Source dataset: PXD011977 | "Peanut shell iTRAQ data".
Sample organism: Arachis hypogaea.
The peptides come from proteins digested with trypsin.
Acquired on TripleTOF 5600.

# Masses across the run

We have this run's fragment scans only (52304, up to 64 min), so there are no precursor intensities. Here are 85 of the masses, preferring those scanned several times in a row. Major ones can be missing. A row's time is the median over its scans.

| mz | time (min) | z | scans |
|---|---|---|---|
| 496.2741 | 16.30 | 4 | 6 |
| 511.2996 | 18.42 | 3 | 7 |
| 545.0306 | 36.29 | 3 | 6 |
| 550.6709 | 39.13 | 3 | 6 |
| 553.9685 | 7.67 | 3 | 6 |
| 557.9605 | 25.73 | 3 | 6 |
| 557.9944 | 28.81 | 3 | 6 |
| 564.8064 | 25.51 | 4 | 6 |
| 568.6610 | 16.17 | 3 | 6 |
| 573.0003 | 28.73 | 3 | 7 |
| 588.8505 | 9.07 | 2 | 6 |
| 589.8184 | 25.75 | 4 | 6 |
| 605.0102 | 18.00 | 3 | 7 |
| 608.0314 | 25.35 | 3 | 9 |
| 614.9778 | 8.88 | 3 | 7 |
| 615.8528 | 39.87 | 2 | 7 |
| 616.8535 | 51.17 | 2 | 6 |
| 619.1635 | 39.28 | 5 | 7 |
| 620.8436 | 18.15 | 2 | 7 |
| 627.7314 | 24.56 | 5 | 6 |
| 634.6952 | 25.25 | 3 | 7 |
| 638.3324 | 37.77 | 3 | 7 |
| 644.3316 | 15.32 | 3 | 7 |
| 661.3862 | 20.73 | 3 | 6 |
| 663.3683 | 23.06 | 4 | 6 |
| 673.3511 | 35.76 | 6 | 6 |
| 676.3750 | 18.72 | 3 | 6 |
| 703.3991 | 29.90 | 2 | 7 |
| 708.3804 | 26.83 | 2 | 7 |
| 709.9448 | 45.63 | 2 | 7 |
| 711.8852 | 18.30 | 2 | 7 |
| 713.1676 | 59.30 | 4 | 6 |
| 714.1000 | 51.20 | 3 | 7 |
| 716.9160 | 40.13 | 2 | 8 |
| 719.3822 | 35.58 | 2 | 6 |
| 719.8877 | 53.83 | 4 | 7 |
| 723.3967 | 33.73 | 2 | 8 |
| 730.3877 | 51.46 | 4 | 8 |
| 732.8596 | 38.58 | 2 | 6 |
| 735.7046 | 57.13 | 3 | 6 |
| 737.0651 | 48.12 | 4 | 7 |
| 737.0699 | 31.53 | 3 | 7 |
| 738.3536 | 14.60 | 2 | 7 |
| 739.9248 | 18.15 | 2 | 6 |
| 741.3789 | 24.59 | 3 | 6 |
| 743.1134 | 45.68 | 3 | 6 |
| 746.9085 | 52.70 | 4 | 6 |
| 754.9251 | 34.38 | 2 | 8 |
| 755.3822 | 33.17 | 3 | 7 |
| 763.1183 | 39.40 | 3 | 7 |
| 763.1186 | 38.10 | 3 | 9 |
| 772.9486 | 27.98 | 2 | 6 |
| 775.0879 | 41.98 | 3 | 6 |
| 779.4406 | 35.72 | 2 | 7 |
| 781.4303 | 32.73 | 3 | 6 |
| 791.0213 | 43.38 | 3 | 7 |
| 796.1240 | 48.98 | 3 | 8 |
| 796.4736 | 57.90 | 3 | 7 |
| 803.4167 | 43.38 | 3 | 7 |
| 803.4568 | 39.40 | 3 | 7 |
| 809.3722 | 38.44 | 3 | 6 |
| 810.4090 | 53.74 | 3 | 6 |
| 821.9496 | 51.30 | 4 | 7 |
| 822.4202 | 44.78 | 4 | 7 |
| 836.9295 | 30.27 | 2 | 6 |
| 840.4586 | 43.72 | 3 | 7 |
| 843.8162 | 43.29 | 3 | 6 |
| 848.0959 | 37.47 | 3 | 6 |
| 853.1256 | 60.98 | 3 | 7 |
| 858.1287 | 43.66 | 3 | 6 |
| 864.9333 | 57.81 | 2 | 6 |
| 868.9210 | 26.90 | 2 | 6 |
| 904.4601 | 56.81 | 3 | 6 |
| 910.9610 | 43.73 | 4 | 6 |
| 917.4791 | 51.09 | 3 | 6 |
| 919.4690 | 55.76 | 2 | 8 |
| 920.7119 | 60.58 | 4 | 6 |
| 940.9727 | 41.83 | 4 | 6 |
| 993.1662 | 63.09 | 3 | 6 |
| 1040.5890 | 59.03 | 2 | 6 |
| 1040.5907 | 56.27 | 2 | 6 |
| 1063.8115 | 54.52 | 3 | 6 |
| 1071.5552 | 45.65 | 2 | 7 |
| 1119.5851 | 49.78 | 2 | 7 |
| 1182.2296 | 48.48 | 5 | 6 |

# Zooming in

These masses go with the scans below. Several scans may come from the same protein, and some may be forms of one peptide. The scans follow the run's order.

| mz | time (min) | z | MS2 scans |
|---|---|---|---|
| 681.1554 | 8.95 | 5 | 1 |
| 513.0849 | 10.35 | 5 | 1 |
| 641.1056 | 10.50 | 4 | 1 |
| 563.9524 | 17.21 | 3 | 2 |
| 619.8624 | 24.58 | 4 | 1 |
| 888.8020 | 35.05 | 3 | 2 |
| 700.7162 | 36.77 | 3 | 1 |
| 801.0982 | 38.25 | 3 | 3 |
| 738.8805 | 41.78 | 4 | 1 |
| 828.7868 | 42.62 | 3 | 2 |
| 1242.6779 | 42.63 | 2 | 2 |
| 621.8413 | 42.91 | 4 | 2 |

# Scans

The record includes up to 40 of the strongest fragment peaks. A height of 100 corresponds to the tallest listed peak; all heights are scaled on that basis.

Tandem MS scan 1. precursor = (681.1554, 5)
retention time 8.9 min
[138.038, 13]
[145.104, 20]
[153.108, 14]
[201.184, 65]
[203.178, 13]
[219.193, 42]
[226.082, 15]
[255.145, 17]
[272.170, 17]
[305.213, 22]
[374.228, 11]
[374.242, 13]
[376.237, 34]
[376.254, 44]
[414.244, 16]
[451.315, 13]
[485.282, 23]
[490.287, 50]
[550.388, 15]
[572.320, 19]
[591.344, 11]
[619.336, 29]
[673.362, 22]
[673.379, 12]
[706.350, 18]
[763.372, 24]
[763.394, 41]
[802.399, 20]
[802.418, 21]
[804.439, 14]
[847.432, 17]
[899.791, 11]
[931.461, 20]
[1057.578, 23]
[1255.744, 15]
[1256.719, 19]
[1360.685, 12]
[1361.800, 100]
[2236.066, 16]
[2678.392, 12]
Shortlist: {"[iTRAQ8plex]-ANESGVENEENK[iTRAQ8plex]EK[iTRAQ8plex]EETSAAAPR": "very strong"}
Source protein: Calnexin homolog (Ahy_A03g012339, A0A445DT61)
What each peak is: {"255.145": "y2-NH3", "272.170": "y2", "305.213": "intact tag", "376.254": "b1", "414.244": "y4", "485.282": "y5", "490.287": "b2", "572.320": "y6", "591.344": "a3", "619.336": "b3", "673.362": "y7", "673.379": "y10-H2O^2", "763.394": "b5", "802.399": "y8", "804.439": "y16^3", "847.432": "y17^3", "931.461": "y9", "2678.392": "y19-H2O"}

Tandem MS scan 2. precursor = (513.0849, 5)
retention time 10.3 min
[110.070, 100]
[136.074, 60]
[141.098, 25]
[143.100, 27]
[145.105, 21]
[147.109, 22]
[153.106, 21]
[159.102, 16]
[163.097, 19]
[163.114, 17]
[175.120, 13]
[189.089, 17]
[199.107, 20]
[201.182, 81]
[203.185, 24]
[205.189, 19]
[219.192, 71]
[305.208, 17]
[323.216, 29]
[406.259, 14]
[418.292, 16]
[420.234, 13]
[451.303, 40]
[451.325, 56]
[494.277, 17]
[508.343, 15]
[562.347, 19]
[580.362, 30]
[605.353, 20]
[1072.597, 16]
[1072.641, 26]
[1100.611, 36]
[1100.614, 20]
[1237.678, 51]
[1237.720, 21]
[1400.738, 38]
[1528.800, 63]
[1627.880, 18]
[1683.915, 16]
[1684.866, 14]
Shortlist: {"[iTRAQ8plex]-HERPYLHYQVGVTPEK[iTRAQ8plex]": "very strong"}
Source protein: Isopenicillin N synthase-like Fe(2+) 2OG dioxygenase domain-containing protein (Ahy_A08g040688, A0A445BZZ1)
What each peak is: {"110.070": "immonium H", "136.074": "immonium Y", "199.107": "internal-TP", "451.325": "y1", "494.277": "b5^2", "562.347": "y2-H2O", "580.362": "y2", "1100.614": "b6", "1237.678": "b7", "1400.738": "b8", "1528.800": "b9", "1627.880": "b10", "1684.866": "b11"}

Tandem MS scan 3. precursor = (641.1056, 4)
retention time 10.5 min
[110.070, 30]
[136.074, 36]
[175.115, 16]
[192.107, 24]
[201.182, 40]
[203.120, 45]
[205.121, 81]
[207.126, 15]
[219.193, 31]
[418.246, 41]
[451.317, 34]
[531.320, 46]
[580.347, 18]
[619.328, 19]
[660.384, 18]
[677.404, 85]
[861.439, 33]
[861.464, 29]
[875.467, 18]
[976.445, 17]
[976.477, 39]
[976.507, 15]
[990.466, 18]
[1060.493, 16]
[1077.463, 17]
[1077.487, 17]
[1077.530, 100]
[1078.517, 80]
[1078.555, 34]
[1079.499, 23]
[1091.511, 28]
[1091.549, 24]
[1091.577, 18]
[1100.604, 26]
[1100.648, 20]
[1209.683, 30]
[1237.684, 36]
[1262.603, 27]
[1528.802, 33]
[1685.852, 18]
The same neutral mass as scan 2, in a different charge state and at about the same time. Shared peaks include scan 2's b6, b7, b9 and y1.
Shortlist: {"[iTRAQ8plex]-HERPYLHYQVGVTPEK[iTRAQ8plex]": "strong"}
Source protein: Isopenicillin N synthase-like Fe(2+) 2OG dioxygenase domain-containing protein (Ahy_A08g040688, A0A445BZZ1)
What each peak is: {"110.070": "immonium H", "136.074": "immonium Y", "451.317": "y1", "660.384": "y3-NH3", "677.404": "y3", "1100.604": "b6", "1209.683": "a7", "1237.684": "b7", "1528.802": "b9"}

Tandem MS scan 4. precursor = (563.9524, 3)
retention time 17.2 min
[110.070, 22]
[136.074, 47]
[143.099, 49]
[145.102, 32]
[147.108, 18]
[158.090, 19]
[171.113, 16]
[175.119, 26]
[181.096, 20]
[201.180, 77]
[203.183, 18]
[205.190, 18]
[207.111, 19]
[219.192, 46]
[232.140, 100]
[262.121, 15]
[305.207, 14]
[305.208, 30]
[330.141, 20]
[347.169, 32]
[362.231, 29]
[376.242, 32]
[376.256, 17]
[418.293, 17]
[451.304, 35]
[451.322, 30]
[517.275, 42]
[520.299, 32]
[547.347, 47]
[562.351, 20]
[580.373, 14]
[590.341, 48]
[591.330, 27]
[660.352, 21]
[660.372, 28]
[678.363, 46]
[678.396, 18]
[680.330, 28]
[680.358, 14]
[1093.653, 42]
Shortlist: {"[iTRAQ8plex]-ASGASFNAYGLN[Deamidated]GR": "very strong"}
Source protein: Protein EXORDIUM-like (Ahy_A03g010579, A0A445DMT4)
What each peak is: {"136.074": "immonium Y", "158.090": "y1-NH3", "175.119": "y1", "232.140": "y2", "330.141": "y3-NH3", "347.169": "y3", "376.256": "b1", "517.275": "y5", "520.299": "b3", "591.330": "b4", "660.352": "b5-H2O", "678.363": "b5", "680.330": "y6"}

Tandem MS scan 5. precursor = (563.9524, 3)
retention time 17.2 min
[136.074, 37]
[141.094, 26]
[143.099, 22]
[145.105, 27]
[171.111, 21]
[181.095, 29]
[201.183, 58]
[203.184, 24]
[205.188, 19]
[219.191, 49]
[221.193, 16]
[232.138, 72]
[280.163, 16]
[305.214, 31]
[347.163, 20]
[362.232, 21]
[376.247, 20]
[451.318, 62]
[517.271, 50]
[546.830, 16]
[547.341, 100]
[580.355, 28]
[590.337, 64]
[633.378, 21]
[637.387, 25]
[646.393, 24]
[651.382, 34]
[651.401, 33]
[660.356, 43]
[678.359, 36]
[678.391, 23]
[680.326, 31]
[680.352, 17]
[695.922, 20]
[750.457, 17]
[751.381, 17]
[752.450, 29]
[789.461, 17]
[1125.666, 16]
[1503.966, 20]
The same precursor as scan 4 and at about the same time. The peaks in common include scan 4's b1, b5, y2, y3, y5 and y6.
Shortlist: {"[iTRAQ8plex]-ASGASFNAYGLN[Deamidated]GR": "strong"}
Source protein: Protein EXORDIUM-like (Ahy_A03g010579, A0A445DMT4)
What each peak is: {"136.074": "immonium Y", "232.138": "y2", "347.163": "y3", "376.247": "b1", "517.271": "y5", "660.356": "b5-H2O", "678.359": "b5", "680.326": "y6", "751.381": "y7"}

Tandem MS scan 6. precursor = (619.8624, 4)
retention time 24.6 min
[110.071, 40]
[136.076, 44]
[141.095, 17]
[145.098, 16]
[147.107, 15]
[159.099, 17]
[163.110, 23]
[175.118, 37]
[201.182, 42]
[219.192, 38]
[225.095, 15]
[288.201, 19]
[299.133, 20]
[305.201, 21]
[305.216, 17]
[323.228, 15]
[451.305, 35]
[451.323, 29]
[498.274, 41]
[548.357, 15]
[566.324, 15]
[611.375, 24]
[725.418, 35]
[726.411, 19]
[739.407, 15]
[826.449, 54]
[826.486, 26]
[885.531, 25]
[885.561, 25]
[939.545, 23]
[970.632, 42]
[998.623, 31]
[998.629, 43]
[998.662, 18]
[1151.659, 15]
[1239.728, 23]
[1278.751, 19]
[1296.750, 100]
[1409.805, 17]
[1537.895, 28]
Shortlist: {"[iTRAQ8plex]-DRPVLIPGSGLQLTNISHVR": "strong"}
Source protein: NAD-dependent epimerase/dehydratase domain-containing protein (Ahy_B02g058171, A0A445AE11)
What each peak is: {"110.071": "immonium H", "175.118": "y1", "299.133": "internal-PGSG", "498.274": "y4", "826.449": "y7", "939.545": "y8", "970.632": "a6", "998.629": "b6", "1151.659": "b19^2", "1239.728": "b9", "1278.751": "b10-H2O", "1296.750": "b10", "1537.895": "b12"}

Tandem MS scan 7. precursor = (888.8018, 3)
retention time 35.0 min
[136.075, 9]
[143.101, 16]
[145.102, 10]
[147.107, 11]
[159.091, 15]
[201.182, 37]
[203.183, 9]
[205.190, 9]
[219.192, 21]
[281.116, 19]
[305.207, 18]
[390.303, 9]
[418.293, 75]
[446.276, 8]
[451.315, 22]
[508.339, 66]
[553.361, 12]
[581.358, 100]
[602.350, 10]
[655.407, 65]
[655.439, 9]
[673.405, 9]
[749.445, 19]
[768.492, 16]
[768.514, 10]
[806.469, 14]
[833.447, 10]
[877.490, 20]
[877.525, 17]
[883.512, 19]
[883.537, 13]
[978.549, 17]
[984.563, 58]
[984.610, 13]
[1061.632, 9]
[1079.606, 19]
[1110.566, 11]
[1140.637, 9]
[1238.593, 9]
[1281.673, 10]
Shortlist: {"[iTRAQ8plex]-LYPAGATTN[Deamidated]SQDGVTDLFGK[iTRAQ8plex]": "moderate", "[iTRAQ8plex]-LYPAGATTNSQDGVTDLFGK[iTRAQ8plex] isolated at M+1": "very weak", "[iTRAQ8plex]-LYPAGATTNSQ[Deamidated]DGVTDLFGK[iTRAQ8plex]": "very weak"}
Source protein: Dihydroorotase, mitochondrial (Ahy_A08g040461, A0A445BZA4)
What each peak is for the first candidate: {"136.075": "immonium Y", "390.303": "a1", "418.293": "b1", "451.315": "y1", "508.339": "y2", "553.361": "a2", "581.358": "b2", "655.407": "y3", "749.445": "b4", "768.492": "y4", "806.469": "b5", "877.525": "b6", "883.512": "y5", "978.549": "b7", "984.563": "y6", "1079.606": "b8", "1140.637": "y8", "1281.673": "b10"}

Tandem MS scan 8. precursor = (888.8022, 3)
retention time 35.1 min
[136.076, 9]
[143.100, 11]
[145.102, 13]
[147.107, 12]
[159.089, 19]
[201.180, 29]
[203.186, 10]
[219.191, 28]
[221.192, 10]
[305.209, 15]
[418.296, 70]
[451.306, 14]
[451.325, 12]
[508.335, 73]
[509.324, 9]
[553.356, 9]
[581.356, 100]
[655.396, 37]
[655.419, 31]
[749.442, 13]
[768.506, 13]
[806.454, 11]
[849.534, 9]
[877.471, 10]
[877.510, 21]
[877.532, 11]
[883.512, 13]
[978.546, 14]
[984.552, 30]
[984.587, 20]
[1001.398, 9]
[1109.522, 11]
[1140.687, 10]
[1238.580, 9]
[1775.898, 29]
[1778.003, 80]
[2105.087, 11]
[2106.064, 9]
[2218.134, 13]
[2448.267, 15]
Shortlist: {"[iTRAQ8plex]-LYPAGATTN[Deamidated]SQDGVTDLFGK[iTRAQ8plex]": "weak", "[iTRAQ8plex]-LYPAGATTNSQDGVTDLFGK[iTRAQ8plex] isolated at M+1": "very weak", "[iTRAQ8plex]-LYPAGATTNSQ[Deamidated]DGVTDLFGK[iTRAQ8plex]": "very weak"}
Source protein: Dihydroorotase, mitochondrial (Ahy_A08g040461, A0A445BZA4)
What each peak is for the first candidate: {"136.076": "immonium Y", "305.209": "intact tag", "418.296": "b1", "451.325": "y1", "508.335": "y2", "553.356": "a2", "581.356": "b2", "655.419": "y3", "749.442": "b4", "768.506": "y4", "806.454": "b5", "877.510": "b6", "883.512": "y5", "978.546": "b7", "984.552": "y6"}

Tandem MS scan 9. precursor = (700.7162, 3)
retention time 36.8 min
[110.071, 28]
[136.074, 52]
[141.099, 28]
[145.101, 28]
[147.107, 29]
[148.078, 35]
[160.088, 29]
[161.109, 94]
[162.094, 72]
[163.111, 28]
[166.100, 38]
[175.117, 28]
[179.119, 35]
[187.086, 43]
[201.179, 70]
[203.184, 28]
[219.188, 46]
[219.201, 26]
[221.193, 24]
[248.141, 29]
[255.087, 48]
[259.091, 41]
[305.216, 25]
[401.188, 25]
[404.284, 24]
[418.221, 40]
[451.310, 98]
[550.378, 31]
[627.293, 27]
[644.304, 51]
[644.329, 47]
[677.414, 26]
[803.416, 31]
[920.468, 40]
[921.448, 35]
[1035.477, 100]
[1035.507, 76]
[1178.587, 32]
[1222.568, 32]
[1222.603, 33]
Shortlist: {"[iTRAQ8plex]-WLQENLTDMDVK[iTRAQ8plex]": "weak", "[iTRAQ8plex]-VENYLRATGFFHVSR": "very weak"}
Source protein: NAB domain-containing protein (Ahy_B06g079950, A0A444YGQ0), if the peptide is right
What each peak is for the first candidate: {"451.310": "y1", "550.378": "y2"}

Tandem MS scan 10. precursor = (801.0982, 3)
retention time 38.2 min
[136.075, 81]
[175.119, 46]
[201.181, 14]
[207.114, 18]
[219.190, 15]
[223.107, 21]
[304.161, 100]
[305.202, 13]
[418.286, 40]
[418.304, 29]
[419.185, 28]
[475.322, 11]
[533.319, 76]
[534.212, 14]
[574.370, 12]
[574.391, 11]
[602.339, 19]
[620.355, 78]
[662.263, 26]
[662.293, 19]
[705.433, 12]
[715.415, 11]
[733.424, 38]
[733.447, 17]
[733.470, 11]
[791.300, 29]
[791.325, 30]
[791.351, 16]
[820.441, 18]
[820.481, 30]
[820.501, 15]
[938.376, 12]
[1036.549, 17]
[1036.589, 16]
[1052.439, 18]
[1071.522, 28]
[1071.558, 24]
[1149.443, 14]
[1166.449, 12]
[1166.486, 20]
Shortlist: {"[iTRAQ8plex]-IGVSVEDAAALPSLDVAGEQR": "strong"}
Source protein: Uncharacterized protein (Ahy_B07g087504, A0A444YCC2)
What each peak is: {"175.119": "y1", "418.304": "b1", "475.322": "b2", "574.391": "b3", "1071.558": "y10"}

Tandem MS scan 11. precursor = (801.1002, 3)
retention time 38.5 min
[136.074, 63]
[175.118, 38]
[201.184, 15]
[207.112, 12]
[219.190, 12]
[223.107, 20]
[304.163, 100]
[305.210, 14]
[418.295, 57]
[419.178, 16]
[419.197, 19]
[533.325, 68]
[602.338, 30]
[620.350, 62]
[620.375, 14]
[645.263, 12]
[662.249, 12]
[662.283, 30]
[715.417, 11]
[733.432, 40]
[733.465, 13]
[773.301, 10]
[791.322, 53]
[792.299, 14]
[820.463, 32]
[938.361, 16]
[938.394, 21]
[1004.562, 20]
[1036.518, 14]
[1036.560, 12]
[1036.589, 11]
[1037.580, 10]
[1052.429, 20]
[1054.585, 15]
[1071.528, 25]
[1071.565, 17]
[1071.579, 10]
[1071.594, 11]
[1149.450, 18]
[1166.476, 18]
Shortlist: {"[iTRAQ8plex]-IGVSVEDAAALPSLDVAGEQR": "weak"}
Source protein: Uncharacterized protein (Ahy_B07g087504, A0A444YCC2), if the peptide is right
What each peak is: {"175.118": "y1", "305.210": "intact tag", "418.295": "b1", "1004.562": "b7", "1071.528": "y10"}

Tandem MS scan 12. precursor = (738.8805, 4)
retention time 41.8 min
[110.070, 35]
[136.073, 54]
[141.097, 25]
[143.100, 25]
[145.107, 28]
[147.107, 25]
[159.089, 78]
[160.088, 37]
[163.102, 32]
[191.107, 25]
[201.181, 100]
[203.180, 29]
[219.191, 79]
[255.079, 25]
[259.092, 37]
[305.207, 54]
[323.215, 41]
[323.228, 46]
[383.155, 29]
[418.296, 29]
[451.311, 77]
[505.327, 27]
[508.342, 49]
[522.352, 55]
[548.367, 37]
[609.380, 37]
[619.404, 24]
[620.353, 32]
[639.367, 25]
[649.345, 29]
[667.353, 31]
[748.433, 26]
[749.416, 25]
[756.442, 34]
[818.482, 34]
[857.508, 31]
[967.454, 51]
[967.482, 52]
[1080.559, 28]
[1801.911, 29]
Shortlist: {"[iTRAQ8plex]-SSTSWNIAPSNWQFGQTFTGK[iTRAQ8plex]": "strong"}
Source protein: Expansin (Ahy_A03g016738, A0A445E475)
What each peak is: {"159.089": "immonium W", "451.311": "y1", "508.342": "y2", "609.380": "y3", "649.345": "b4-H2O", "667.353": "b4", "756.442": "y4", "857.508": "y5", "967.482": "b6", "1080.559": "b7", "1801.911": "y13"}

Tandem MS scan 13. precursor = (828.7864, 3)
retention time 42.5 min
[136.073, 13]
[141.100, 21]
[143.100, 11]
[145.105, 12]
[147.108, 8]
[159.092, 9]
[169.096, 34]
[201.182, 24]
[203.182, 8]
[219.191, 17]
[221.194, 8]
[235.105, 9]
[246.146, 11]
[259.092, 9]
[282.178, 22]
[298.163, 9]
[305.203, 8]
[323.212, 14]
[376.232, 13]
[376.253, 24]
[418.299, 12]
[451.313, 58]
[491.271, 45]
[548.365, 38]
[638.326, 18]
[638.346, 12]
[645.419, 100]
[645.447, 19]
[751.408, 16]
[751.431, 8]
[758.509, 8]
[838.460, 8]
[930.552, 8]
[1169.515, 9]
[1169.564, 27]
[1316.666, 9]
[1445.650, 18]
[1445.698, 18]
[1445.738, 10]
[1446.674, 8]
Shortlist: {"[iTRAQ8plex]-AN[Deamidated]FLSSEDFEPALIPPK[iTRAQ8plex]": "very strong"}
Source protein: Calnexin homolog (Ahy_A03g012339, A0A445DT61)
What each peak is: {"169.096": "internal-PA", "282.178": "internal-PAL", "323.212": "y3^2", "376.253": "b1", "451.313": "y1", "491.271": "b2", "548.365": "y2", "638.346": "b3", "645.419": "y3", "751.431": "b4", "758.509": "y4", "838.460": "b5", "1169.564": "b8", "1445.650": "b10"}

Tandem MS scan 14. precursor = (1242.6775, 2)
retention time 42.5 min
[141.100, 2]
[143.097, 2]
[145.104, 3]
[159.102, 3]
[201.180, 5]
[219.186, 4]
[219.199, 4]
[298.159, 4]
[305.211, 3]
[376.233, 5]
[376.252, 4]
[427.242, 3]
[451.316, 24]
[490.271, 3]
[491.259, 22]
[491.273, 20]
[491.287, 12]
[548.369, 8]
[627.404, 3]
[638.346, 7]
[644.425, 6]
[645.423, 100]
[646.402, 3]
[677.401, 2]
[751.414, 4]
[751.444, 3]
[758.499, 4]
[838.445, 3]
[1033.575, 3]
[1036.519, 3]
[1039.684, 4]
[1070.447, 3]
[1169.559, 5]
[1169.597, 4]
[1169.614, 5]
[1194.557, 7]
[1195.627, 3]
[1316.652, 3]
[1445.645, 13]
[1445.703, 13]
The same neutral mass as scan 13, at another charge and at about the same time. Recurring here: scan 13's b4, b5, b8, b10, y1, y2, y3 and y4.
Shortlist: {"[iTRAQ8plex]-AN[Deamidated]FLSSEDFEPALIPPK[iTRAQ8plex]": "very strong"}
Source protein: Calnexin homolog (Ahy_A03g012339, A0A445DT61)
What each peak is: {"305.211": "intact tag", "376.252": "b1", "451.316": "y1", "491.273": "b2", "548.369": "y2", "638.346": "b3", "645.423": "y3", "751.444": "b4", "758.499": "y4", "838.445": "b5", "1036.519": "b7-H2O", "1039.684": "y7", "1169.559": "b8", "1316.652": "b9", "1445.645": "b10"}

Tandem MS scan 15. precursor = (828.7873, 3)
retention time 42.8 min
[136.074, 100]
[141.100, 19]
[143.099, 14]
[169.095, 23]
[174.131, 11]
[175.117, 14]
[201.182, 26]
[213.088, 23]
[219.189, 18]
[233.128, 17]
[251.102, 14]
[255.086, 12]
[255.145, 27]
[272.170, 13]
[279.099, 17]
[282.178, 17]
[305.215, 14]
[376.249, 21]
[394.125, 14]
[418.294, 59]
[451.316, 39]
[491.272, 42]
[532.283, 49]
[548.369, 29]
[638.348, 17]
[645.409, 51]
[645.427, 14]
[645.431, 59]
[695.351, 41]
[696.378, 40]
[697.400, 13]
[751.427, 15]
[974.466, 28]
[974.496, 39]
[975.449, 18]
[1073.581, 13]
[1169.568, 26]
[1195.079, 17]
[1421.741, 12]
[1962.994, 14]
The same neutral mass as scan 14, in a different charge state and at about the same time. Recurring here: that scan's b1, b2, b3, b4, b8, y1, y2 and y3.
Shortlist: {"[iTRAQ8plex]-AN[Deamidated]FLSSEDFEPALIPPK[iTRAQ8plex]": "very strong"}
Source protein: Calnexin homolog (Ahy_A03g012339, A0A445DT61)
What each peak is: {"376.249": "b1", "451.316": "y1", "491.272": "b2", "548.369": "y2", "638.348": "b3", "645.427": "y3", "751.427": "b4", "1169.568": "b8"}

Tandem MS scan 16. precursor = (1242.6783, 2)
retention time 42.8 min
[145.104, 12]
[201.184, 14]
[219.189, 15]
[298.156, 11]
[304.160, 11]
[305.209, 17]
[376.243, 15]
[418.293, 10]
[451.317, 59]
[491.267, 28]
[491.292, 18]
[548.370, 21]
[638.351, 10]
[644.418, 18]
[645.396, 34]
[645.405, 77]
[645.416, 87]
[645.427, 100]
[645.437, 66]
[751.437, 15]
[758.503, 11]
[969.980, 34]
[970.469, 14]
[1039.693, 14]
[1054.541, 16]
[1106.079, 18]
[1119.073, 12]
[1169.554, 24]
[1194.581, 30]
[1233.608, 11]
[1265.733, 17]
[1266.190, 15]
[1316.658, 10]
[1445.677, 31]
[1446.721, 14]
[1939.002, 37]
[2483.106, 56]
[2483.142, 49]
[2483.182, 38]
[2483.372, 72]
The same precursor as scan 14 and at about the same time. Shared peaks include that scan's b3, b4, b8, y1, y2, y3, y4 and y7.
Shortlist: {"[iTRAQ8plex]-AN[Deamidated]FLSSEDFEPALIPPK[iTRAQ8plex]": "strong"}
Source protein: Calnexin homolog (Ahy_A03g012339, A0A445DT61)
What each peak is: {"376.243": "b1", "451.317": "y1", "548.370": "y2", "638.351": "b3", "645.427": "y3", "751.437": "b4", "758.503": "y4", "1039.693": "y7", "1054.541": "b7", "1169.554": "b8", "1445.677": "b10"}

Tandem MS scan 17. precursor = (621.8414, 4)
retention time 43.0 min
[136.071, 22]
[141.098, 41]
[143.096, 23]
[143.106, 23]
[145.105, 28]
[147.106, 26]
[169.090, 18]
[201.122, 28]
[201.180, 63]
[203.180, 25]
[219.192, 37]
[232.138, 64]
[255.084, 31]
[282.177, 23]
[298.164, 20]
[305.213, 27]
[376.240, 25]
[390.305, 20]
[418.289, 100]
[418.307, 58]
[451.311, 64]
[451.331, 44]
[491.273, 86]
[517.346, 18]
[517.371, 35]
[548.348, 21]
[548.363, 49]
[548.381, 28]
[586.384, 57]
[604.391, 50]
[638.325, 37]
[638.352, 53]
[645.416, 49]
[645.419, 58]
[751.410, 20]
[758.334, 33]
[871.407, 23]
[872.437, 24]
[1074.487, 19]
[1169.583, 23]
The same neutral mass as scan 13, in a different charge state. Recurring here: that scan's b2, b3, b8, y1, y2 and y3.
Shortlist: {"[iTRAQ8plex]-AN[Deamidated]FLSSEDFEPALIPPK[iTRAQ8plex]": "strong"}
Source protein: Calnexin homolog (Ahy_A03g012339, A0A445DT61)
What each peak is: {"282.177": "internal-PAL", "305.213": "intact tag", "376.240": "b1", "451.311": "y1", "491.273": "b2", "548.363": "y2", "638.352": "b3", "645.419": "y3", "751.410": "b4", "1169.583": "b8"}

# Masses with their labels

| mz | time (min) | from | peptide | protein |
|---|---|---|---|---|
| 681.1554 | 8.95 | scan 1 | [iTRAQ8plex]-ANESGVENEENK[iTRAQ8plex]EK[iTRAQ8plex]EETSAAAPR | Calnexin homolog (A0A445DT61) |
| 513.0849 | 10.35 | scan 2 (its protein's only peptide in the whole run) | [iTRAQ8plex]-HERPYLHYQVGVTPEK[iTRAQ8plex] | Isopenicillin N synthase-like Fe(2+) 2OG dioxygenase domain-containing protein (A0A445BZZ1) (rests on one peptide) |
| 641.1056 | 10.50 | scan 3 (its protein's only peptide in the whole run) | [iTRAQ8plex]-HERPYLHYQVGVTPEK[iTRAQ8plex] | Isopenicillin N synthase-like Fe(2+) 2OG dioxygenase domain-containing protein (A0A445BZZ1) (rests on one peptide) |
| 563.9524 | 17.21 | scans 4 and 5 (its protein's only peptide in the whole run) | [iTRAQ8plex]-ASGASFNAYGLN[Deamidated]GR | Protein EXORDIUM-like (A0A445DMT4) (rests on one peptide) |
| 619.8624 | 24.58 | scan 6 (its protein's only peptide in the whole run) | [iTRAQ8plex]-DRPVLIPGSGLQLTNISHVR | NAD-dependent epimerase/dehydratase domain-containing protein (A0A445AE11) (rests on one peptide) |
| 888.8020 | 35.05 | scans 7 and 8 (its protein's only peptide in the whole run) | [iTRAQ8plex]-LYPAGATTN[Deamidated]SQDGVTDLFGK[iTRAQ8plex] (modification uncertain) | Dihydroorotase, mitochondrial (A0A445BZA4) (rests on one peptide) |
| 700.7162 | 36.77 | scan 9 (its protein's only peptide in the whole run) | [iTRAQ8plex]-WLQENLTDMDVK[iTRAQ8plex] (uncertain) | NAB domain-containing protein (A0A444YGQ0), if the peptide is right (rests on one peptide) |
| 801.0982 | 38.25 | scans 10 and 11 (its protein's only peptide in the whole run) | [iTRAQ8plex]-IGVSVEDAAALPSLDVAGEQR | Uncharacterized protein (A0A444YCC2) (rests on one peptide) |
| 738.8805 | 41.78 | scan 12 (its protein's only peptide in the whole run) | [iTRAQ8plex]-SSTSWNIAPSNWQFGQTFTGK[iTRAQ8plex] | Expansin (A0A445E475) (rests on one peptide) |
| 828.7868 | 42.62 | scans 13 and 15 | [iTRAQ8plex]-AN[Deamidated]FLSSEDFEPALIPPK[iTRAQ8plex] | Calnexin homolog (A0A445DT61) |
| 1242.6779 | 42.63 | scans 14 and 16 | [iTRAQ8plex]-AN[Deamidated]FLSSEDFEPALIPPK[iTRAQ8plex] | Calnexin homolog (A0A445DT61) |
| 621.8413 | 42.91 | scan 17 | [iTRAQ8plex]-AN[Deamidated]FLSSEDFEPALIPPK[iTRAQ8plex] | Calnexin homolog (A0A445DT61) |

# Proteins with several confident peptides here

- Scans 1, 13, 14, 15, 16 and 17: 2 peptides of Calnexin homolog (Ahy_A03g012339, A0A445DT61). These scans cover residues 211-227 and 513-535 of its 542 residues.